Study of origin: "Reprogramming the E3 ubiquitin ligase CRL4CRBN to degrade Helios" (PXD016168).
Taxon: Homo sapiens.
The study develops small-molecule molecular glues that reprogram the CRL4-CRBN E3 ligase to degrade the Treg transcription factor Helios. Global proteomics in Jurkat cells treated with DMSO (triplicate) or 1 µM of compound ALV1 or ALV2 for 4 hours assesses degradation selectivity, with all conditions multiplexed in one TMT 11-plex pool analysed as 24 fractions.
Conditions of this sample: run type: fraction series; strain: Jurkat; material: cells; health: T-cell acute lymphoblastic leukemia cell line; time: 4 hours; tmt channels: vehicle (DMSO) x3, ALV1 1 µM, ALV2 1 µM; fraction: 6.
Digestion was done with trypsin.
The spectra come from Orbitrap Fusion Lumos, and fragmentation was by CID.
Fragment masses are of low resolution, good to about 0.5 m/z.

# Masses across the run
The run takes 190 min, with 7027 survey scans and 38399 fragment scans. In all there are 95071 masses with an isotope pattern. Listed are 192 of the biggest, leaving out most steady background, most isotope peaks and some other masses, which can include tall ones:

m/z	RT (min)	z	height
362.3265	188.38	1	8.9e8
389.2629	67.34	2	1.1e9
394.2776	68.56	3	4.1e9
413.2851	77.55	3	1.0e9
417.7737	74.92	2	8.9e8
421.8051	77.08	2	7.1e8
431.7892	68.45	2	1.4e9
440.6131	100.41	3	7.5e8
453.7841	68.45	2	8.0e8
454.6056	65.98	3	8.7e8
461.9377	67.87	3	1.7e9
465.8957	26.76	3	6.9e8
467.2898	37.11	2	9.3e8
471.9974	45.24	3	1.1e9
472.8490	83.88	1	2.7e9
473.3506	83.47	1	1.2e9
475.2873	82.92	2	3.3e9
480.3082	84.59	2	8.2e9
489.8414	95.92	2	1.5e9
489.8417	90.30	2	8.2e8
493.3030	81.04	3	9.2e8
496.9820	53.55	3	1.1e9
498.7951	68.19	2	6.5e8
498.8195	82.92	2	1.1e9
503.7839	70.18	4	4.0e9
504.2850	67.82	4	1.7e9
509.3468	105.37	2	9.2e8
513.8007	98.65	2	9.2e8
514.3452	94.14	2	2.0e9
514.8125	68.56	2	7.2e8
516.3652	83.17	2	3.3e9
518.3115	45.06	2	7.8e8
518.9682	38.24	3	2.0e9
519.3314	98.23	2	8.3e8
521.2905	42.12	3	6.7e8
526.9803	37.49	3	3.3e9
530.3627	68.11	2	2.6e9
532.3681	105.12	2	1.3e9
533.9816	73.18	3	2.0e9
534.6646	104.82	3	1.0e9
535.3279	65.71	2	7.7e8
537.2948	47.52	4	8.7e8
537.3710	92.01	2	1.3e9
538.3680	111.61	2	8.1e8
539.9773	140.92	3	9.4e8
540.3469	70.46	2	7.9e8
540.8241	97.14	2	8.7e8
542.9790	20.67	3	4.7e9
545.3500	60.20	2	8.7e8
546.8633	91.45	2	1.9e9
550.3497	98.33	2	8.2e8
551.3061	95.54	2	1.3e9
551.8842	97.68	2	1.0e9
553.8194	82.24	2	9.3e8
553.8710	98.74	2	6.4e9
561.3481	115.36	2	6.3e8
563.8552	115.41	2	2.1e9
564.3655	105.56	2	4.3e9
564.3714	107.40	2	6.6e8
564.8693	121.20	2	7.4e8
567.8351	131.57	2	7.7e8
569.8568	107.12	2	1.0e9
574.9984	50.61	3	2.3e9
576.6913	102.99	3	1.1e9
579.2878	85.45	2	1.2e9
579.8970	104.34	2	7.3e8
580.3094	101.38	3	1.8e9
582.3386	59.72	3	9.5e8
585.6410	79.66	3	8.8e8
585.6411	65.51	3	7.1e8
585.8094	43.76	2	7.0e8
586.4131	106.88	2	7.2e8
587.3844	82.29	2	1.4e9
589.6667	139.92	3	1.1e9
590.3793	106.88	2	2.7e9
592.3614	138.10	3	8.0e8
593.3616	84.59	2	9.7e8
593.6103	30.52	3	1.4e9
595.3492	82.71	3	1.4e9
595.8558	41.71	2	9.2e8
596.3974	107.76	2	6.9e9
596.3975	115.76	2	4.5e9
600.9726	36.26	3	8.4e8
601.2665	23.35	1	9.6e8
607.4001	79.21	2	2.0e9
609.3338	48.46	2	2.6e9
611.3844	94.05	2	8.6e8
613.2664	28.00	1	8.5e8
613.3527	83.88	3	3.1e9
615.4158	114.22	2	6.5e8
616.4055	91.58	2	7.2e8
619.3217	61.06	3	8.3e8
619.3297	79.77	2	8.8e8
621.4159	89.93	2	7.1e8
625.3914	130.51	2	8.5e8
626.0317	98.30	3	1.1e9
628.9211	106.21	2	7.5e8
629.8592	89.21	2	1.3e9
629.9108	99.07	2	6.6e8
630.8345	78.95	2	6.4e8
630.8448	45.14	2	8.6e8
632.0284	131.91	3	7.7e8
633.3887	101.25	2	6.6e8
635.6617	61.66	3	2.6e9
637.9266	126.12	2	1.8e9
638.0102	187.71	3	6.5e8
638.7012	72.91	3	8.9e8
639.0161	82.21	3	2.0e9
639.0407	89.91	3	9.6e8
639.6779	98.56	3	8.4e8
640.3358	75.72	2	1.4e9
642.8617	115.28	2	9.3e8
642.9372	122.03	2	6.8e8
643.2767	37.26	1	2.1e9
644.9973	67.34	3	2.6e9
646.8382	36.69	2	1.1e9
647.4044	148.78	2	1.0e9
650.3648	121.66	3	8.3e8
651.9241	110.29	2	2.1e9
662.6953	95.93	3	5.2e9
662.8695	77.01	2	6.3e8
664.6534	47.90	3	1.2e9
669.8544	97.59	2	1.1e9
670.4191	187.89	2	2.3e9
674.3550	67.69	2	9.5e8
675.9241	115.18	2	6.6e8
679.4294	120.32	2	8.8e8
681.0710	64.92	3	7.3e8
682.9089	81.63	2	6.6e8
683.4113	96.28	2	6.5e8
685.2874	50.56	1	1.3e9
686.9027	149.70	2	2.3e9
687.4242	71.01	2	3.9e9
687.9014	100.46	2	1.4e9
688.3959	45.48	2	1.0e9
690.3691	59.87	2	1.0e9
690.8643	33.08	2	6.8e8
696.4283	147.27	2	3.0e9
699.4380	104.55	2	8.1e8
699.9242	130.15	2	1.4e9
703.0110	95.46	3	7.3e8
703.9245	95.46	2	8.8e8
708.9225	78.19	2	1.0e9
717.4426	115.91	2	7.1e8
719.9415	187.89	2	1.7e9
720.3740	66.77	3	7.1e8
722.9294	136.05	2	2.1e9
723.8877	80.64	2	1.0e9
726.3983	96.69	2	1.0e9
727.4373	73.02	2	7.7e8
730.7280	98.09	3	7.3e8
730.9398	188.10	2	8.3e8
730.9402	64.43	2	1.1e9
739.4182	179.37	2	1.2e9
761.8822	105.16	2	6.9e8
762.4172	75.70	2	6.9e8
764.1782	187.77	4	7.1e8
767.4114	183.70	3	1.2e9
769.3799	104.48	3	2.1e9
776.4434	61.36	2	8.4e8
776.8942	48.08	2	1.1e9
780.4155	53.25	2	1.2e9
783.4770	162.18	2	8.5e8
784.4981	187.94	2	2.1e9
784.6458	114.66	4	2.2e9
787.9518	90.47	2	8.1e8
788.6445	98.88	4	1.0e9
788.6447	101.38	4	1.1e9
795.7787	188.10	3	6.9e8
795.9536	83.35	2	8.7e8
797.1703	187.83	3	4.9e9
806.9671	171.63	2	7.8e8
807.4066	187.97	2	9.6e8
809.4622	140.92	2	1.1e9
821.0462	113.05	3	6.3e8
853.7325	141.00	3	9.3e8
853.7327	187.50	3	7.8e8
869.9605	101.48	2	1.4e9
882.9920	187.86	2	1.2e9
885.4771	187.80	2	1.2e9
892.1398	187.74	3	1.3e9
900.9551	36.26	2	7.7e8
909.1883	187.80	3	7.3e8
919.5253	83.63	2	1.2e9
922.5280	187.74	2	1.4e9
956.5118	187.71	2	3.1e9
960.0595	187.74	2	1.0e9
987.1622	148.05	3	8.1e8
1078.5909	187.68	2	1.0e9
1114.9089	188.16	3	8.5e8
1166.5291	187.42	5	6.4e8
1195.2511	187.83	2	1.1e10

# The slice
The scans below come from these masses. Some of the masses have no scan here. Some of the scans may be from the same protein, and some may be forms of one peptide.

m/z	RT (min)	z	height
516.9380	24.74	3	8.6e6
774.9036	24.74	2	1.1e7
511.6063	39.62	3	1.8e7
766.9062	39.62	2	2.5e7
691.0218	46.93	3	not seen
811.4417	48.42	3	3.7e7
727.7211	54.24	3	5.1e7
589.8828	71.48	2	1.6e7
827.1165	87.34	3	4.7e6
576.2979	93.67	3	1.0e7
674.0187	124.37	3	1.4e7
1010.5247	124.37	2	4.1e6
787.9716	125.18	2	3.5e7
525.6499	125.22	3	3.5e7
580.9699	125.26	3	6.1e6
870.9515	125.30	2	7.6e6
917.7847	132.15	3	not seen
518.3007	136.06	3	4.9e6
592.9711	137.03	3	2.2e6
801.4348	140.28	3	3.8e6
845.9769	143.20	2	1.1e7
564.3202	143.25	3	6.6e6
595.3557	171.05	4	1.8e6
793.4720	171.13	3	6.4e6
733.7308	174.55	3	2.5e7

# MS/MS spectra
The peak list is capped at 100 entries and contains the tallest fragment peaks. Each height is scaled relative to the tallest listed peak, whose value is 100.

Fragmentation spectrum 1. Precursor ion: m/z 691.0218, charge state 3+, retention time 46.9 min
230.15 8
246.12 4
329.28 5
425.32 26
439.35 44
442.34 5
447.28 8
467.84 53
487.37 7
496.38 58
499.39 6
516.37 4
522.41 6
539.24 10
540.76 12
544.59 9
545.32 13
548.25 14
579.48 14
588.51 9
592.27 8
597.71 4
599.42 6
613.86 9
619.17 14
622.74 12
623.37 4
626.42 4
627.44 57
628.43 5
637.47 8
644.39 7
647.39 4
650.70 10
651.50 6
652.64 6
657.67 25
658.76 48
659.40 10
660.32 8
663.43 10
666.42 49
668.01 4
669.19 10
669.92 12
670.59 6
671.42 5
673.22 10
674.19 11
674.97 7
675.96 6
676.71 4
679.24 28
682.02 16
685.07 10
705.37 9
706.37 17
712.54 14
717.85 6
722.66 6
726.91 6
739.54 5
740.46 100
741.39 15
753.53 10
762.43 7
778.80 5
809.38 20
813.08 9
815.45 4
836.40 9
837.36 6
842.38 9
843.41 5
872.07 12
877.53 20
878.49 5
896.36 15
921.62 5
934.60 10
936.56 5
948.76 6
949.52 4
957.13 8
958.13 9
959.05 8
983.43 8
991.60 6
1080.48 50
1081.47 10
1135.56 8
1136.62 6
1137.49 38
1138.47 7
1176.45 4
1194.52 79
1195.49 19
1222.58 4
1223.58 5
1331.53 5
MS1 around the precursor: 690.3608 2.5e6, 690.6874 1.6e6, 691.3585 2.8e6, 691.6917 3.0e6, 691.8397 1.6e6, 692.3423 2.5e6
Suggested sequence: [TMT6plex]-VLGQLHGGPSSCSATGTNR
Conf.: 99%
Not ruled out: none in contention
Source protein: Protease 1 (P15636, Achromobacter lyticus), a common contaminant
Ions assigned: 447.28 [y4]; 548.25 [y5]; 619.17 [y6]; 706.37 [y7]; 809.38 [y8]; 896.36 [y9]; 983.43 [y10]; 1080.48 [y11]; 540.76 [y11^2]; 1137.49 [y12]; 1194.52 [y13]; 597.71 [y13^2]; 1331.53 [y14]; 666.42 [y14^2]; 815.45 [y17^2]; 872.07 [y18^2]; 329.28 [b1]; 442.34 [b2]; 499.39 [b3]; 627.44 [b4]; 740.46 [b5]; 877.53 [b6]; 439.35 [b6^2]; 934.60 [b7]; 467.84 [b7^2]; 991.60 [b8]; 496.38 [b8^2]; 545.32 [b9^2]; 588.51 [b10^2]; 726.91 [b13^2]; 762.43 [b14^2]; 813.08 [b15^2]; 579.48 [b10-H2O^2]; 753.53 [b14-H2O^2]; 599.42 [a4]; 712.54 [a5]; 685.07 [precursor-H2O^3]; 628.43 [b4 M+1]; 741.39 [b5 M+1]; 878.49 [b6 M+1]; 1081.47 [y11 M+1]; 1138.47 [y12 M+1]; 1195.49 [y13 M+1]

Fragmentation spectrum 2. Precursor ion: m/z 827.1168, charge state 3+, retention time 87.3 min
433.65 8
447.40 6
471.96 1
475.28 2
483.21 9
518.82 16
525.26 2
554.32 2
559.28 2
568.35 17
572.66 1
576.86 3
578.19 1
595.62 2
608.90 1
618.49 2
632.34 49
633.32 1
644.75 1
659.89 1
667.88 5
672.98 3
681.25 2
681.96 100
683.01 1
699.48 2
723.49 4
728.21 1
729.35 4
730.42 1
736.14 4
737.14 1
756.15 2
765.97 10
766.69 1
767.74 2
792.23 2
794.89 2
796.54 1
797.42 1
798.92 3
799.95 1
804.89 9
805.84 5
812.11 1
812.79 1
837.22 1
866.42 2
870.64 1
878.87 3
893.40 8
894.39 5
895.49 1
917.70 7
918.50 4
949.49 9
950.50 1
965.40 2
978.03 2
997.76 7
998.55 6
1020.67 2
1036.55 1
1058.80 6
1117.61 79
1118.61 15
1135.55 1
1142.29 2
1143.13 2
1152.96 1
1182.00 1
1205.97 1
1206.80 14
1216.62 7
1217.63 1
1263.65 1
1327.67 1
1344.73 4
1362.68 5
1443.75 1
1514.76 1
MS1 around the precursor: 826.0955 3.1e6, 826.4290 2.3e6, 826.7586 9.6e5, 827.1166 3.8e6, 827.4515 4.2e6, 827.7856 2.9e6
Suggested sequence: [TMT6plex]-AMPAEHVAVQVPAPEPTPGPVR
Conf.: 99%
Not ruled out: none in contention
Source protein: Probable ATP-dependent RNA helicase DDX20 (DDX20, Q9UHI6)
Ions assigned: 723.49 [y7]; 949.49 [y9]; 475.28 [y9^2]; 1117.61 [y11]; 559.28 [y11^2]; 1216.62 [y12]; 729.35 [b5]; 433.65 [b6^2]; 483.21 [b7^2]; 518.82 [b8^2]; 568.35 [b9^2]; 632.34 [b10^2]; 1362.68 [b11]; 681.96 [b11^2]; 765.97 [b13^2]; 878.87 [b15^2]; 730.42 [b5 M+1]; 950.50 [y9 M+1]; 1118.61 [y11 M+1]; 1217.63 [y12 M+1]

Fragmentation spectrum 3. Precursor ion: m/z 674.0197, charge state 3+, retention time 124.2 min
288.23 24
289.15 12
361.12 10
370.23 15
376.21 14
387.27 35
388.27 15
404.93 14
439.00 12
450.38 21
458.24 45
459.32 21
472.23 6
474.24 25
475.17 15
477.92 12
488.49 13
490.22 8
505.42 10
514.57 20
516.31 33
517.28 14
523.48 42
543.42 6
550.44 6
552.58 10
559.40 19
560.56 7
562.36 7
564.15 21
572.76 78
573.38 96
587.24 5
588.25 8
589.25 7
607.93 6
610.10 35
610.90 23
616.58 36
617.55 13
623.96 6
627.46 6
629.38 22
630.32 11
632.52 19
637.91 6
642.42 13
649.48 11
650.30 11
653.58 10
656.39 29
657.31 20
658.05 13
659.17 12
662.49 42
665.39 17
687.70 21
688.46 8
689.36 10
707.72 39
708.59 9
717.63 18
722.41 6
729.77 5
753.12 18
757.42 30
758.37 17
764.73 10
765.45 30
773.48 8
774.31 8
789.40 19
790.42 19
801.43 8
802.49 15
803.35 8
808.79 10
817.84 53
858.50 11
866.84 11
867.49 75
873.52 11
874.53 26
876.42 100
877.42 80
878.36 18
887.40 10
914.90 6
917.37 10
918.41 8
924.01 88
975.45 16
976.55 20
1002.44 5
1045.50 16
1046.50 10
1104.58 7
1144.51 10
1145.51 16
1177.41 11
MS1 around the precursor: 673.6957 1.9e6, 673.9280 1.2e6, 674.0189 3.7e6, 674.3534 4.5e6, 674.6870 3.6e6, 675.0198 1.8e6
Suggested sequence: [TMT6plex]-DIPTTC[Carbamidomethyl]QVSC[Carbamidomethyl]LEVLR
Conf.: 99%
Not ruled out: none in contention
Source protein: Chaperone Ric-8B (RIC8B, Q9NVN3)
Ions assigned: 288.23 [y2]; 387.27 [y3]; 516.31 [y4]; 629.38 [y5]; 789.40 [y6]; 876.42 [y7]; 439.00 [y7^2]; 975.45 [y8]; 488.49 [y8^2]; 552.58 [y9^2]; 632.52 [y10^2]; 458.24 [b2]; 656.39 [b4]; 757.42 [b5]; 917.37 [b6]; 1045.50 [b7]; 523.48 [b7^2]; 1144.51 [b8]; 572.76 [b8^2]; 616.58 [b9^2]; 753.12 [b11^2]; 817.84 [b12^2]; 866.84 [b13^2]; 370.23 [y3-NH3]; 543.42 [y9-H2O^2]; 517.28 [y4 M+1]; 630.32 [y5 M+1]; 758.37 [b5 M+1]; 1046.50 [b7 M+1]

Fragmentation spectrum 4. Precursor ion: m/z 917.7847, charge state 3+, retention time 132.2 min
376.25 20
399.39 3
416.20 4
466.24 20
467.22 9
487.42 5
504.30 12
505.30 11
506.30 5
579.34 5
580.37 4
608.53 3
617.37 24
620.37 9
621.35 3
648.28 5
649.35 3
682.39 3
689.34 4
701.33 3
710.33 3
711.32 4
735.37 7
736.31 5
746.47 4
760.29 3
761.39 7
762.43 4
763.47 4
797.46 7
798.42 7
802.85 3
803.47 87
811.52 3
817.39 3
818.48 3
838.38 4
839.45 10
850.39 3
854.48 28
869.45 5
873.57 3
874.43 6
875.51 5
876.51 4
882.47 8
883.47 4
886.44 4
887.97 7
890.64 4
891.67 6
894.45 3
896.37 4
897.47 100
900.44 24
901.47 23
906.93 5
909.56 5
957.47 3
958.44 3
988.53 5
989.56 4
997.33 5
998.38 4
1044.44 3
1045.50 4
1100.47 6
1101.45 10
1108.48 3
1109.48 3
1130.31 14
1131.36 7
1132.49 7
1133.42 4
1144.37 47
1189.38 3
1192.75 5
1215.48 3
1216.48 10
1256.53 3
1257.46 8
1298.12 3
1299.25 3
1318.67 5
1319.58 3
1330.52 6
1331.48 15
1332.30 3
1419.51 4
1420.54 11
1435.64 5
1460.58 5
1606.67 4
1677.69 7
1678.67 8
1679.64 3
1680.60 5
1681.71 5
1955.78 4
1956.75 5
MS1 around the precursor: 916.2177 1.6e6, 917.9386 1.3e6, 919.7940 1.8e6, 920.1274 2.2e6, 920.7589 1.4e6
Suggested sequence: [TMT6plex]-EAFALGGLSC[Carbamidomethyl]AGAWSSC[Carbamidomethyl]PPHPPPR
Conf.: 90%
Not ruled out: none in contention
Source protein: Lysine-specific demethylase 6B (KDM6B, O15054)
Ions assigned: 466.24 [y4]; 797.46 [y7]; 957.47 [y8]; 1044.44 [y9]; 882.47 [y16^2]; 648.28 [b4]; 761.39 [b5]; 988.53 [b8]; 854.48 [b15^2]; 897.47 [b16^2]; 620.37 [a4 or y17-H2O^3]; 762.43 [b5 M+1]

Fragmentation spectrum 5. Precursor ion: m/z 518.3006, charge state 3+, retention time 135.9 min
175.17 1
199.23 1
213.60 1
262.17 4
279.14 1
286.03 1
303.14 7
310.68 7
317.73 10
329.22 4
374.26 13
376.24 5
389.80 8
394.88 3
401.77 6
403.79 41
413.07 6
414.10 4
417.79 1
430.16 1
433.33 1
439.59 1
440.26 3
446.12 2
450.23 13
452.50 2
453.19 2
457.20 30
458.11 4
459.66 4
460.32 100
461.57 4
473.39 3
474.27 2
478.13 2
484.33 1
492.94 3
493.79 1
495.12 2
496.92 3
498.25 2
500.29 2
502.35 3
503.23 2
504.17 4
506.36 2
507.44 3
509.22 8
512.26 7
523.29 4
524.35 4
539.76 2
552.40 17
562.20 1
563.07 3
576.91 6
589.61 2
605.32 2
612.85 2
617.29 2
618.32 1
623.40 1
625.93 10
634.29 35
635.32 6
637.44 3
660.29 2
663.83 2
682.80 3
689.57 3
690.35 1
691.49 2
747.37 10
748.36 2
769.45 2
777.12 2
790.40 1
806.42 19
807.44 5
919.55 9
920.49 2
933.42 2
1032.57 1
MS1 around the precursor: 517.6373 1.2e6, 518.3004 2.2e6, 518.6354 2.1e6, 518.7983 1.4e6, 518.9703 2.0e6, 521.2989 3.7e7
Suggested sequence: [TMT6plex]-VPPPWLIAM[Oxidation]QR
Conf.: 99%
Not ruled out: none in contention
Source protein: Splicing factor 3B subunit 2 (SF3B2, Q13435)
Ions assigned: 303.14 [y2]; 450.23 [y3]; 634.29 [y5]; 317.73 [y5^2]; 747.37 [y6]; 374.26 [y6^2]; 329.22 [b1]; 523.29 [b3]; 806.42 [b5]; 403.79 [b5^2]; 919.55 [b6]; 460.32 [b6^2]; 552.40 [b8^2]; 625.93 [b9^2]; 504.17 [y4-NH3]; 635.32 [y5 M+1]; 748.36 [y6 M+1]; 807.44 [b5 M+1]; 920.49 [b6 M+1]

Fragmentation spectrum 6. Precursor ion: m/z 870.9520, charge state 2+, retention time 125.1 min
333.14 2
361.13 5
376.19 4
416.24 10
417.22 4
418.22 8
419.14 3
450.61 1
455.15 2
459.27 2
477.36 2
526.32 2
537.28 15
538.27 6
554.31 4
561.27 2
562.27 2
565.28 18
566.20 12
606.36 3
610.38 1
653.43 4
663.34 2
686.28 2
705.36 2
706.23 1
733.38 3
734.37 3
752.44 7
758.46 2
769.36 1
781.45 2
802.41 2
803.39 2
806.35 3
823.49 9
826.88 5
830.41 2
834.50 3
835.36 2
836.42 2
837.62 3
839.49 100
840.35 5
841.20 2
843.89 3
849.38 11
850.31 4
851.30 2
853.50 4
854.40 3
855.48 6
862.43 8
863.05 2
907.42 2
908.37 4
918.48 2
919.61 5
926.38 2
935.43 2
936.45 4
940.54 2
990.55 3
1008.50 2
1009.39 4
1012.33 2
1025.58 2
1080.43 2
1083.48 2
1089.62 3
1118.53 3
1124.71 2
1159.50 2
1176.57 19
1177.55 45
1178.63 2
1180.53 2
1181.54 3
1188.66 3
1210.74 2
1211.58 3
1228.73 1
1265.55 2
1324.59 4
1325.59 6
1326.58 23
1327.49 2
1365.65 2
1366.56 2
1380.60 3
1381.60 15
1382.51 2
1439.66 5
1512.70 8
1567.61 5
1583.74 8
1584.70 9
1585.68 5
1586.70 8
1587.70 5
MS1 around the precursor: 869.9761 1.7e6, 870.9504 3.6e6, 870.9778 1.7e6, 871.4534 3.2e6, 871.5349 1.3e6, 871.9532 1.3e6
Suggested sequence: [TMT6plex]-MGFPATTFQDIQR
Conf.: 99%
Not ruled out: none in contention
Source protein: Conserved oligomeric Golgi complex subunit 4 (COG4, Q9H9E3)
Ions assigned: 416.24 [y3]; 806.35 [y6]; 907.42 [y7]; 1008.50 [y8]; 1176.57 [y10]; 1380.60 [y12]; 361.13 [b1]; 418.22 [b2]; 565.28 [b3]; 733.38 [b5]; 834.50 [b6]; 935.43 [b7]; 1210.74 [b9]; 1325.59 [b10]; 990.55 [y8-H2O]; 537.28 [a3]; 419.14 [b2 M+1]

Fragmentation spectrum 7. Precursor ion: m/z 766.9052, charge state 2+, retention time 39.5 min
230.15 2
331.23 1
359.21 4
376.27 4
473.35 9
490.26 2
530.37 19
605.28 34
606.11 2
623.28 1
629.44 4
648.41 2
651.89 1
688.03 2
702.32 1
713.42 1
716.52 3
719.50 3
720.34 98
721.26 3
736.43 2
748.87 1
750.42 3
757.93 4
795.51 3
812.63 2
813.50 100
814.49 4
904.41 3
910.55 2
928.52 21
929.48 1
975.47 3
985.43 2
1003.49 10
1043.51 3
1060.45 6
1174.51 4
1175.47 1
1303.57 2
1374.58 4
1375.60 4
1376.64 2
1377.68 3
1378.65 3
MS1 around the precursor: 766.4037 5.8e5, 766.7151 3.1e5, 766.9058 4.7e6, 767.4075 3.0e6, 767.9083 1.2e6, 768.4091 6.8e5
Suggested sequence: [TMT6plex]-EMDDPSVGPK[TMT6plex]
Conf.: 99%
Not ruled out: none in contention
Source protein: Splicing factor 3B subunit 2 (SF3B2, Q13435)
Ions assigned: 376.27 [y1]; 473.35 [y2]; 530.37 [y3]; 629.44 [y4]; 716.52 [y5]; 813.50 [y6]; 928.52 [y7]; 1174.51 [y9]; 359.21 [b1]; 490.26 [b2]; 605.28 [b3]; 720.34 [b4]; 904.41 [b6]; 1003.49 [b7]; 1060.45 [b8]; 795.51 [y6-H2O]; 910.55 [y7-H2O]; 702.32 [b4-H2O]; 985.43 [b7-H2O]; 331.23 [a1]; 975.47 [a7]; 757.93 [precursor-H2O^2]; 606.11 [b3 M+1]; 721.26 [b4 M+1]; 814.49 [y6 M+1]; 929.48 [y7 M+1]; 1175.47 [y9 M+1]

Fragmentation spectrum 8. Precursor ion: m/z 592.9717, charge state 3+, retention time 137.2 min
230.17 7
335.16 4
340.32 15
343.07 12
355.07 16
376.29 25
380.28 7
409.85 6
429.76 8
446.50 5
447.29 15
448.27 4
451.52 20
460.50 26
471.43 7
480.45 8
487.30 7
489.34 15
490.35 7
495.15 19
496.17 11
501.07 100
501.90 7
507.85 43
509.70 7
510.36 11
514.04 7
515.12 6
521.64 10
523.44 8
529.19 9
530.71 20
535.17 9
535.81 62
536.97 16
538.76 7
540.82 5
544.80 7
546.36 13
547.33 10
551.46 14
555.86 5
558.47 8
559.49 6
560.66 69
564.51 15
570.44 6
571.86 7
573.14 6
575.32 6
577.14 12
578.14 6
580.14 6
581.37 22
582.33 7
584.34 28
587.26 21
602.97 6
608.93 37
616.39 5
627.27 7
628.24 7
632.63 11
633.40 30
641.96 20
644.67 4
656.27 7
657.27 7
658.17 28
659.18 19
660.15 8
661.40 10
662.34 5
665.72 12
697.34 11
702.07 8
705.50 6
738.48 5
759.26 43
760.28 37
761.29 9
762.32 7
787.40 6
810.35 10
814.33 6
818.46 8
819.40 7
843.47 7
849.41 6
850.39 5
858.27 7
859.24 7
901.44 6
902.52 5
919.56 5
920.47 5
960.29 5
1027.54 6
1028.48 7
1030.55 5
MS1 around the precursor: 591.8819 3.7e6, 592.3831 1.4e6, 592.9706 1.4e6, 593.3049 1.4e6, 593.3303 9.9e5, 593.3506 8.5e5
Suggested sequence: [TMT6plex]-FGTLGLTVTYC[Carbamidomethyl]C[Carbamidomethyl]R
Conf.: 90%
Not ruled out: none in contention
Source protein: Probable ATP-dependent RNA helicase DDX20 (DDX20, Q9UHI6)
Ions assigned: 335.16 [y2]; 495.15 [y3]; 658.17 [y4]; 759.26 [y5]; 858.27 [y6]; 429.76 [y6^2]; 480.45 [y7^2]; 535.17 [b3]; 705.50 [b5]; 818.46 [b6]; 919.56 [b7]; 460.50 [b7^2]; 560.66 [b9^2]; 641.96 [b10^2]; 501.07 [b8-H2O^2]; 551.46 [b9-H2O^2]; 587.26 [precursor-H2O^3]

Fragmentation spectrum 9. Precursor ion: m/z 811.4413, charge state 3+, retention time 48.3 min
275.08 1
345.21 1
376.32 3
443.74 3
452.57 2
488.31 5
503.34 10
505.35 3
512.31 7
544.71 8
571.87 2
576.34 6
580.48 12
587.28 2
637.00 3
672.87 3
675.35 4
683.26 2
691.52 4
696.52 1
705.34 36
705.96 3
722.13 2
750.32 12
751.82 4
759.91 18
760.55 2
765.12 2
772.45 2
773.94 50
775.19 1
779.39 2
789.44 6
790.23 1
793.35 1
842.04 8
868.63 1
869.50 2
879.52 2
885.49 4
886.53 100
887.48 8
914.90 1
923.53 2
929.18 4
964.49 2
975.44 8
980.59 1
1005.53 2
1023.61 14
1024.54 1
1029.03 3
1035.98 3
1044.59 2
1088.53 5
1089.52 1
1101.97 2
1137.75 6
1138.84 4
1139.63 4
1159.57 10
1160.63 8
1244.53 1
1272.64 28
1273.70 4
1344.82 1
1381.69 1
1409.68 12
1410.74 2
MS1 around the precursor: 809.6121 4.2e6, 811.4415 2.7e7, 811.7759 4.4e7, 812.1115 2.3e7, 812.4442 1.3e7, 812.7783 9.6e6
Suggested sequence: [TMT6plex]-DQNYPGAIAIHHPNVAEK[TMT6plex]
Conf.: 99%
Not ruled out: none in contention
Source protein: Protease 1 (P15636, Achromobacter lyticus), a common contaminant
Ions assigned: 376.32 [y1]; 505.35 [y2]; 576.34 [y3]; 675.35 [y4]; 789.44 [y5]; 886.53 [y6]; 443.74 [y6^2]; 1023.61 [y7]; 512.31 [y7^2]; 672.87 [y10^2]; 842.04 [y14^2]; 1044.59 [y17^2]; 345.21 [b1]; 587.28 [b3]; 750.32 [b4]; 975.44 [b7]; 1088.53 [b8]; 1159.57 [b9]; 580.48 [b9^2]; 1272.64 [b10]; 637.00 [b10^2]; 1409.68 [b11]; 705.34 [b11^2]; 773.94 [b12^2]; 879.52 [b14^2]; 929.18 [b15^2]; 1029.03 [b17^2]; 772.45 [y5-NH3]; 1005.53 [y7-H2O]; 503.34 [y7-H2O^2]; 887.48 [y6 M+1]; 1024.54 [y7 M+1]; 1089.52 [b8 M+1]; 1410.74 [b11 M+1]

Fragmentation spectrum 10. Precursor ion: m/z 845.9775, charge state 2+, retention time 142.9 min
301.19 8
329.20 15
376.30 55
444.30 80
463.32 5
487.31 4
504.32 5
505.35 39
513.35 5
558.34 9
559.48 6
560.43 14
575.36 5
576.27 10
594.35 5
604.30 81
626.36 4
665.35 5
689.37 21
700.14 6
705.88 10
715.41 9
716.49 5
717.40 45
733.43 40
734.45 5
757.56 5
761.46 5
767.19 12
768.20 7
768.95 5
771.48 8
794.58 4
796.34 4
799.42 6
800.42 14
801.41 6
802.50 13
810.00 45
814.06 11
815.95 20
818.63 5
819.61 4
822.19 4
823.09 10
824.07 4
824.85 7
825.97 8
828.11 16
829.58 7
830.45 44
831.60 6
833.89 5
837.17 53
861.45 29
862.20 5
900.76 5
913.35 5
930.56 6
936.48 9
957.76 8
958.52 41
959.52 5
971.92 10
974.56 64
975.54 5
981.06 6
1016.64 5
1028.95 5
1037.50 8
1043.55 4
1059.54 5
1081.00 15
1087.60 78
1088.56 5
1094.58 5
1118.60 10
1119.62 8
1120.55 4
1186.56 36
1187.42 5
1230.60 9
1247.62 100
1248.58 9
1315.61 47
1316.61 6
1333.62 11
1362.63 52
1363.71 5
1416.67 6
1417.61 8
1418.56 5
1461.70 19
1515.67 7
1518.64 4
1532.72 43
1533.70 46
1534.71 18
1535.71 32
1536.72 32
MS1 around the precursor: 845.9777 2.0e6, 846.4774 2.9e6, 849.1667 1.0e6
Suggested sequence: [TMT6plex]-VDC[Carbamidomethyl]ILQEVEK[TMT6plex]
Conf.: 99%
Not ruled out: none in contention
Source protein: DNA-binding protein RFX7 (RFX7, Q2KHR2)
Ions assigned: 376.30 [y1]; 505.35 [y2]; 733.43 [y4]; 861.45 [y5]; 974.56 [y6]; 1087.60 [y7]; 1247.62 [y8]; 1362.63 [y9]; 329.20 [b1]; 444.30 [b2]; 717.40 [b4]; 830.45 [b5]; 958.52 [b6]; 1186.56 [b8]; 1315.61 [b9]; 487.31 [y2-H2O]; 715.41 [y4-H2O]; 1230.60 [y8-NH3]; 301.19 [a1]; 576.27 [a3]; 689.37 [a4]; 802.50 [a5]; 930.56 [a6]; 1059.54 [a7]; 604.30 [b3 or y3]; 837.17 [precursor-H2O^2]; 734.45 [y4 M+1]; 831.60 [b5 M+1]; 959.52 [b6 M+1]; 975.54 [y6 M+1]; 1088.56 [y7 M+1]; 1187.42 [b8 M+1]; 1248.58 [y8 M+1]; 1316.61 [b9 M+1]; 1363.71 [y9 M+1]

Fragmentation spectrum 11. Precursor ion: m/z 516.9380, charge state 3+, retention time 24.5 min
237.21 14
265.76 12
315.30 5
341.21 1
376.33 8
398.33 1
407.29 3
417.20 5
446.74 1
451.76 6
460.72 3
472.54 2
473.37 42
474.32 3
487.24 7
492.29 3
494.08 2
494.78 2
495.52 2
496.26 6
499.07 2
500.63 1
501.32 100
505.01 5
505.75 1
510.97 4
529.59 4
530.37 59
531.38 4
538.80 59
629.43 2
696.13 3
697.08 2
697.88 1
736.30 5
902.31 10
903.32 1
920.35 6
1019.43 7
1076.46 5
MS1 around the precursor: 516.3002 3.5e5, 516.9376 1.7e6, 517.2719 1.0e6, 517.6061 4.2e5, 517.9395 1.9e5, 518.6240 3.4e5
Compared with scan 7, the neutral mass is about 16.00 Da heavier. Shared peaks include that scan's y1, y2, y3 and y4. Moved by the same mass: scan 7's b4 to 736.30, b6 to 920.35, b7 to 1019.43, b8 to 1076.46.
Suggested sequence: [TMT6plex]-EM[Oxidation]DDPSVGPK[TMT6plex]
Conf.: 99%
Not ruled out: none in contention
Source protein: Splicing factor 3B subunit 2 (SF3B2, Q13435)
Ions assigned: 376.33 [y1]; 473.37 [y2]; 237.21 [y2^2]; 530.37 [y3]; 265.76 [y3^2]; 629.43 [y4]; 315.30 [y4^2]; 407.29 [y6^2]; 736.30 [b4]; 417.20 [b5^2]; 920.35 [b6]; 460.72 [b6^2]; 1019.43 [b7]; 1076.46 [b8]; 538.80 [b8^2]; 902.31 [b6-H2O]; 451.76 [b6-H2O^2]; 501.32 [b7-H2O^2]; 510.97 [precursor-H2O^3]; 474.32 [y2 M+1]; 531.38 [y3 M+1]; 903.32 [b6-H2O M+1]

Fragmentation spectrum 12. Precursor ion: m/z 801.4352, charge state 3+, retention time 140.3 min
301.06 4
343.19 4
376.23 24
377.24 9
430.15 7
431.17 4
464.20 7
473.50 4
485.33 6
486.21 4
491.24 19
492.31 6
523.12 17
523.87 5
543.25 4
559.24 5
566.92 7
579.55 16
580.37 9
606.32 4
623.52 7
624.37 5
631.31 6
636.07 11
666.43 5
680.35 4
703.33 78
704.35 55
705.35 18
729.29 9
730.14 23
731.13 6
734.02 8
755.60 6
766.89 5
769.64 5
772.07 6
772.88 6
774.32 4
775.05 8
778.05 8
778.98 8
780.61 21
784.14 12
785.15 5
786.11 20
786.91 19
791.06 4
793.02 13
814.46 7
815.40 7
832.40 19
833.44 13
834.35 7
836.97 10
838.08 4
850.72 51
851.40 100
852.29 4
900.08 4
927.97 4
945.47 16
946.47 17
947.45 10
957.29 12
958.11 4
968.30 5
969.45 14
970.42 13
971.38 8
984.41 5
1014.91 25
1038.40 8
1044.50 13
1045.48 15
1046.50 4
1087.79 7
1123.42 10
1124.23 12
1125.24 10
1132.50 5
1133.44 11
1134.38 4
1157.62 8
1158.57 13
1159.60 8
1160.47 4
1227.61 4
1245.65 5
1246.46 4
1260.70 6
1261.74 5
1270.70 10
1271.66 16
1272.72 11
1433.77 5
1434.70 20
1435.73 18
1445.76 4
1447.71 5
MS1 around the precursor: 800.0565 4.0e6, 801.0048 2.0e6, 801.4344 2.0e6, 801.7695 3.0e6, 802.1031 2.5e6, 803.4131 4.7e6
Suggested sequence: [TMT6plex]-VTEGLTDVILYHQ[Deamidated]PDDK[TMT6plex]
Conf.: 99%
Not ruled out: none in contention
Source protein: Heterogeneous nuclear ribonucleoprotein Q (SYNCRIP, O60506)
Ions assigned: 376.23 [y1]; 491.24 [y2]; 606.32 [y3]; 703.33 [y4]; 832.40 [y5]; 969.45 [y6]; 1132.50 [y7]; 1245.65 [y8]; 623.52 [y8^2]; 559.24 [b3]; 945.47 [b7]; 1044.50 [b8]; 523.12 [b8^2]; 1157.62 [b9]; 579.55 [b9^2]; 1270.70 [b10]; 636.07 [b10^2]; 1433.77 [b11]; 786.11 [b12^2]; 850.72 [b13^2]; 814.46 [y5-H2O]; 815.40 [y5-NH3]; 1227.61 [y8-H2O]; 778.05 [y11-H2O^2]; 729.29 [y10^2 or b5]; 492.31 [y2 M+1]; 1246.46 [y8 M+1]

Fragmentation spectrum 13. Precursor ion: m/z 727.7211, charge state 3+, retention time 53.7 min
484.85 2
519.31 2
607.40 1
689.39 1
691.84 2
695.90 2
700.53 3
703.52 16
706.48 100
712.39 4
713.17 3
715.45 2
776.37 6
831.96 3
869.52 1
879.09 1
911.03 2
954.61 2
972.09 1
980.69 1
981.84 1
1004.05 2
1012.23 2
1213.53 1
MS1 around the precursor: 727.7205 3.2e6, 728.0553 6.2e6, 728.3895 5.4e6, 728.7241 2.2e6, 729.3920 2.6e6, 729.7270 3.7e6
Suggested sequence: [TMT6plex]-MGTPVPRPPQDM[Oxidation]GQIGVR
Conf.: 90%
Not ruled out: none in contention
Source protein: Splicing factor 3B subunit 2 (SF3B2, Q13435)
Ions assigned: 776.37 [y7]; 831.96 [y15^2]; 484.85 [b7^2]; 703.52 [b11^2]

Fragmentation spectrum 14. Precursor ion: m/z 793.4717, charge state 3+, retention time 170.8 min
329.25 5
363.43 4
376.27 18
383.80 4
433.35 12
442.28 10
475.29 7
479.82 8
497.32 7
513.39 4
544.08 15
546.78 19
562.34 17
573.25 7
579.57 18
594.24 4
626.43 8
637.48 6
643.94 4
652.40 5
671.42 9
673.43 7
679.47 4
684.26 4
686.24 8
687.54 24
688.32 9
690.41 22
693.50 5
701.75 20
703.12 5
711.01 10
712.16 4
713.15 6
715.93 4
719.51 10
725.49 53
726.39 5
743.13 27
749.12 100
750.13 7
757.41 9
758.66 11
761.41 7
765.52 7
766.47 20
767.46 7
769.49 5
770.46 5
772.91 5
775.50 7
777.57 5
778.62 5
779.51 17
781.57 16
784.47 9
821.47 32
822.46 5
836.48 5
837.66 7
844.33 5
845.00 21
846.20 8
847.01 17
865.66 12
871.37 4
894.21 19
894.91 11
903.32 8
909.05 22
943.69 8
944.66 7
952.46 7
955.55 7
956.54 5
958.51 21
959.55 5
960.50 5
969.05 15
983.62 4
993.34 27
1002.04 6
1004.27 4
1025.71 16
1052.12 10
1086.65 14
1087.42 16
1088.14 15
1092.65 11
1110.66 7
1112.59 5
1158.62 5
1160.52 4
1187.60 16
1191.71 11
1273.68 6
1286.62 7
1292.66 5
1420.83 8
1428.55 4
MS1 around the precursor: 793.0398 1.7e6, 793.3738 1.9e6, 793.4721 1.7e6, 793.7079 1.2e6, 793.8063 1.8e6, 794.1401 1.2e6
Suggested sequence: [TMT6plex]-VLPLNVQVVTQHMQSVK[TMT6plex]
Conf.: 99%
Not ruled out: none in contention
Source protein: DNA-binding protein RFX7 (RFX7, Q2KHR2)
Ions assigned: 376.27 [y1]; 475.29 [y2]; 562.34 [y3]; 690.41 [y4]; 821.47 [y5]; 958.51 [y6]; 1086.65 [y7]; 1187.60 [y8]; 594.24 [y8^2]; 1286.62 [y9]; 643.94 [y9^2]; 693.50 [y10^2]; 757.41 [y11^2]; 969.05 [y15^2]; 1025.71 [y16^2]; 329.25 [b1]; 442.28 [b2]; 652.40 [b4]; 766.47 [b5]; 865.66 [b6]; 1092.65 [b8]; 546.78 [b8^2]; 1191.71 [b9]; 1420.83 [b11]; 711.01 [b11^2]; 779.51 [b12^2]; 845.00 [b13^2]; 909.05 [b14^2]; 952.46 [b15^2]; 1002.04 [b16^2]; 673.43 [y4-NH3]; 767.46 [b5 M+1]; 822.46 [y5 M+1]; 959.55 [y6 M+1]

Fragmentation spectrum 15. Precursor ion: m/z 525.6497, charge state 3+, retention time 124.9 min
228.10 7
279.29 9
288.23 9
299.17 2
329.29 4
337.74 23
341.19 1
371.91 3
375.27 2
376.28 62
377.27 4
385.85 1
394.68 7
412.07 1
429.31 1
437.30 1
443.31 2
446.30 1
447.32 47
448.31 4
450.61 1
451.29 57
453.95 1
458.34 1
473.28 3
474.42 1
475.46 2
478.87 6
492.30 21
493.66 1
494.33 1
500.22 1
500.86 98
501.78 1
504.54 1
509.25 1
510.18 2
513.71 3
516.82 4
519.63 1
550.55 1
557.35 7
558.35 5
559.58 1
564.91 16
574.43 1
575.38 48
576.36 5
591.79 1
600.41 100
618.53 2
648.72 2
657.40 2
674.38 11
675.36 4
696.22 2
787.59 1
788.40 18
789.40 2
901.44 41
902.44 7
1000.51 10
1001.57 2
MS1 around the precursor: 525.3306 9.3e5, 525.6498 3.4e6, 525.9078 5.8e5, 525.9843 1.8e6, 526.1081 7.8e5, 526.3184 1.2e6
Suggested sequence: [TMT6plex]-C[Carbamidomethyl]GLDLIVQAK[TMT6plex]
Conf.: 99%
Not ruled out: none in contention
Source protein: Probable ATP-dependent RNA helicase DDX20 (DDX20, Q9UHI6)
Ions assigned: 376.28 [y1]; 447.32 [y2]; 575.38 [y3]; 288.23 [y3^2]; 674.38 [y4]; 337.74 [y4^2]; 675.36 [b4]; 788.40 [b5]; 901.44 [b6]; 1000.51 [b7]; 500.86 [b7^2]; 600.41 [b9^2]; 557.35 [y3-H2O]; 279.29 [y3-H2O^2]; 451.29 [b6^2 or y6^2]; 564.91 [y8^2 or b8^2]; 377.27 [y1 M+1]; 448.31 [y2 M+1]; 576.36 [y3 M+1]; 789.40 [b5 M+1]; 902.44 [b6 M+1]; 1001.57 [b7 M+1]

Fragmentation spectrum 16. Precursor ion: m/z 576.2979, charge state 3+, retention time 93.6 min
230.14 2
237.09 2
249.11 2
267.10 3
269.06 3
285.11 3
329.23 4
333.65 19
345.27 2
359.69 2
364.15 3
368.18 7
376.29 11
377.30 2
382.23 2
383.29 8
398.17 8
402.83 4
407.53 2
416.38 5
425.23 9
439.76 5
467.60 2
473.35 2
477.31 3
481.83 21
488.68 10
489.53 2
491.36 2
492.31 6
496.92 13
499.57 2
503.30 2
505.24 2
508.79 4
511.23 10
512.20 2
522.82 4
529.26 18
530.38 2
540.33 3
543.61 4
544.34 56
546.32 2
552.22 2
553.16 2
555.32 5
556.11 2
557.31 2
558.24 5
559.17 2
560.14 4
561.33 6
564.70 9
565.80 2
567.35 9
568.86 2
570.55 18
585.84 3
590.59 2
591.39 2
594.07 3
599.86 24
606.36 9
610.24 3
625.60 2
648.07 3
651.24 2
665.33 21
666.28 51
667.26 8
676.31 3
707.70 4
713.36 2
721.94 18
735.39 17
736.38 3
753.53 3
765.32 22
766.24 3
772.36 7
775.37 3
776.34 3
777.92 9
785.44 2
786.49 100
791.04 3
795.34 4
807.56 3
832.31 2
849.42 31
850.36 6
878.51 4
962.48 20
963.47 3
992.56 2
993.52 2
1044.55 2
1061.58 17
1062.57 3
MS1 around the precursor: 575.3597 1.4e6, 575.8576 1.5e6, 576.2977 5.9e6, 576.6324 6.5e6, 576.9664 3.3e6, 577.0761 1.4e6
Suggested sequence: [TMT6plex]-VYNENLVHMIEH
Conf.: 99%
Not ruled out: none in contention
Source protein: Pre-mRNA-splicing factor SPF27 (BCAS2, O75934)
Ions assigned: 285.11 [y2]; 398.17 [y3]; 529.26 [y4]; 666.28 [y5]; 333.65 [y5^2]; 765.32 [y6]; 383.29 [y6^2]; 878.51 [y7]; 439.76 [y7^2]; 992.56 [y8]; 496.92 [y8^2]; 561.33 [y9^2]; 329.23 [b1]; 492.31 [b2]; 606.36 [b3]; 735.39 [b4]; 849.42 [b5]; 425.23 [b5^2]; 962.48 [b6]; 481.83 [b6^2]; 1061.58 [b7]; 599.86 [b8^2]; 665.33 [b9^2]; 721.94 [b10^2]; 786.49 [b11^2]; 267.10 [y2-H2O]; 511.23 [y4-H2O]; 570.55 [precursor-H2O^3]; 512.20 [y4-H2O M+1]; 530.38 [y4 M+1]; 667.26 [y5 M+1]; 736.38 [b4 M+1]; 766.24 [y6 M+1]; 850.36 [b5 M+1]; 963.47 [b6 M+1]; 1062.57 [b7 M+1]

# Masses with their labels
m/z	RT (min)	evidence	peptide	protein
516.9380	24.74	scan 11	[TMT6plex]-EM[Oxidation]DDPSVGPK[TMT6plex]	SF3B2
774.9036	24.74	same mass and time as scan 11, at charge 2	[TMT6plex]-EM[Oxidation]DDPSVGPK[TMT6plex]	SF3B2
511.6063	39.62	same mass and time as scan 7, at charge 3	[TMT6plex]-EMDDPSVGPK[TMT6plex]	SF3B2
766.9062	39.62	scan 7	[TMT6plex]-EMDDPSVGPK[TMT6plex]	SF3B2
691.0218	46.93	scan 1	[TMT6plex]-VLGQLHGGPSSCSATGTNR	Protease 1 (P15636) of Achromobacter lyticus, a contaminant
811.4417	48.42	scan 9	[TMT6plex]-DQNYPGAIAIHHPNVAEK[TMT6plex]	Protease 1 (P15636) of Achromobacter lyticus, a contaminant
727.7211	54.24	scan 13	[TMT6plex]-MGTPVPRPPQDM[Oxidation]GQIGVR	SF3B2
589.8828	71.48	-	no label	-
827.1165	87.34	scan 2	[TMT6plex]-AMPAEHVAVQVPAPEPTPGPVR	DDX20
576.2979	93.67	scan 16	[TMT6plex]-VYNENLVHMIEH	BCAS2
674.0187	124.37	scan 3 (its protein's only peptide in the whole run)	[TMT6plex]-DIPTTC[Carbamidomethyl]QVSC[Carbamidomethyl]LEVLR	RIC8B (rests on one peptide)
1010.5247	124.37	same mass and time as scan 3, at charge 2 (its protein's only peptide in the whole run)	[TMT6plex]-DIPTTC[Carbamidomethyl]QVSC[Carbamidomethyl]LEVLR	RIC8B (rests on one peptide)
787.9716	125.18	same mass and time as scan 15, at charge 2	[TMT6plex]-C[Carbamidomethyl]GLDLIVQAK[TMT6plex]	DDX20
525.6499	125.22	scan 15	[TMT6plex]-C[Carbamidomethyl]GLDLIVQAK[TMT6plex]	DDX20
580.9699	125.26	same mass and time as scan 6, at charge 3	[TMT6plex]-MGFPATTFQDIQR	COG4
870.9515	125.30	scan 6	[TMT6plex]-MGFPATTFQDIQR	COG4
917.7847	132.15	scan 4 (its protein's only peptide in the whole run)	[TMT6plex]-EAFALGGLSC[Carbamidomethyl]AGAWSSC[Carbamidomethyl]PPHPPPR	KDM6B (rests on one peptide)
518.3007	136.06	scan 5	[TMT6plex]-VPPPWLIAM[Oxidation]QR	SF3B2
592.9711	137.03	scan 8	[TMT6plex]-FGTLGLTVTYC[Carbamidomethyl]C[Carbamidomethyl]R	DDX20
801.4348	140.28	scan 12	[TMT6plex]-VTEGLTDVILYHQ[Deamidated]PDDK[TMT6plex]	SYNCRIP
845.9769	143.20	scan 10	[TMT6plex]-VDC[Carbamidomethyl]ILQEVEK[TMT6plex]	RFX7
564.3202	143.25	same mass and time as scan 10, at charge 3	[TMT6plex]-VDC[Carbamidomethyl]ILQEVEK[TMT6plex]	RFX7
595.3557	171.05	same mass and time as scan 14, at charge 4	[TMT6plex]-VLPLNVQVVTQHMQSVK[TMT6plex]	RFX7
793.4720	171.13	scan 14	[TMT6plex]-VLPLNVQVVTQHMQSVK[TMT6plex]	RFX7
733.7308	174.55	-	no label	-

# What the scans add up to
- Scans 1 and 9: 2 peptides of Protease 1 (P15636, Achromobacter lyticus), a common contaminant. These scans cover residues 343-360 and 410-428 of its 653 residues.
- Scans 2, 8 and 15: 3 peptides of Probable ATP-dependent RNA helicase DDX20 (DDX20, Q9UHI6). These scans cover residues 17-38, 98-107 and 403-415 of its 824 residues.
- Scans 5, 7, 11 and 13: 3 peptides of Splicing factor 3B subunit 2 (SF3B2, Q13435). These scans cover residues 199-216, 259-268 and 628-638 of its 895 residues.
- Scans 10 and 14: 2 peptides of DNA-binding protein RFX7 (RFX7, Q2KHR2). These scans cover residues 61-70 and 390-406 of its 1460 residues.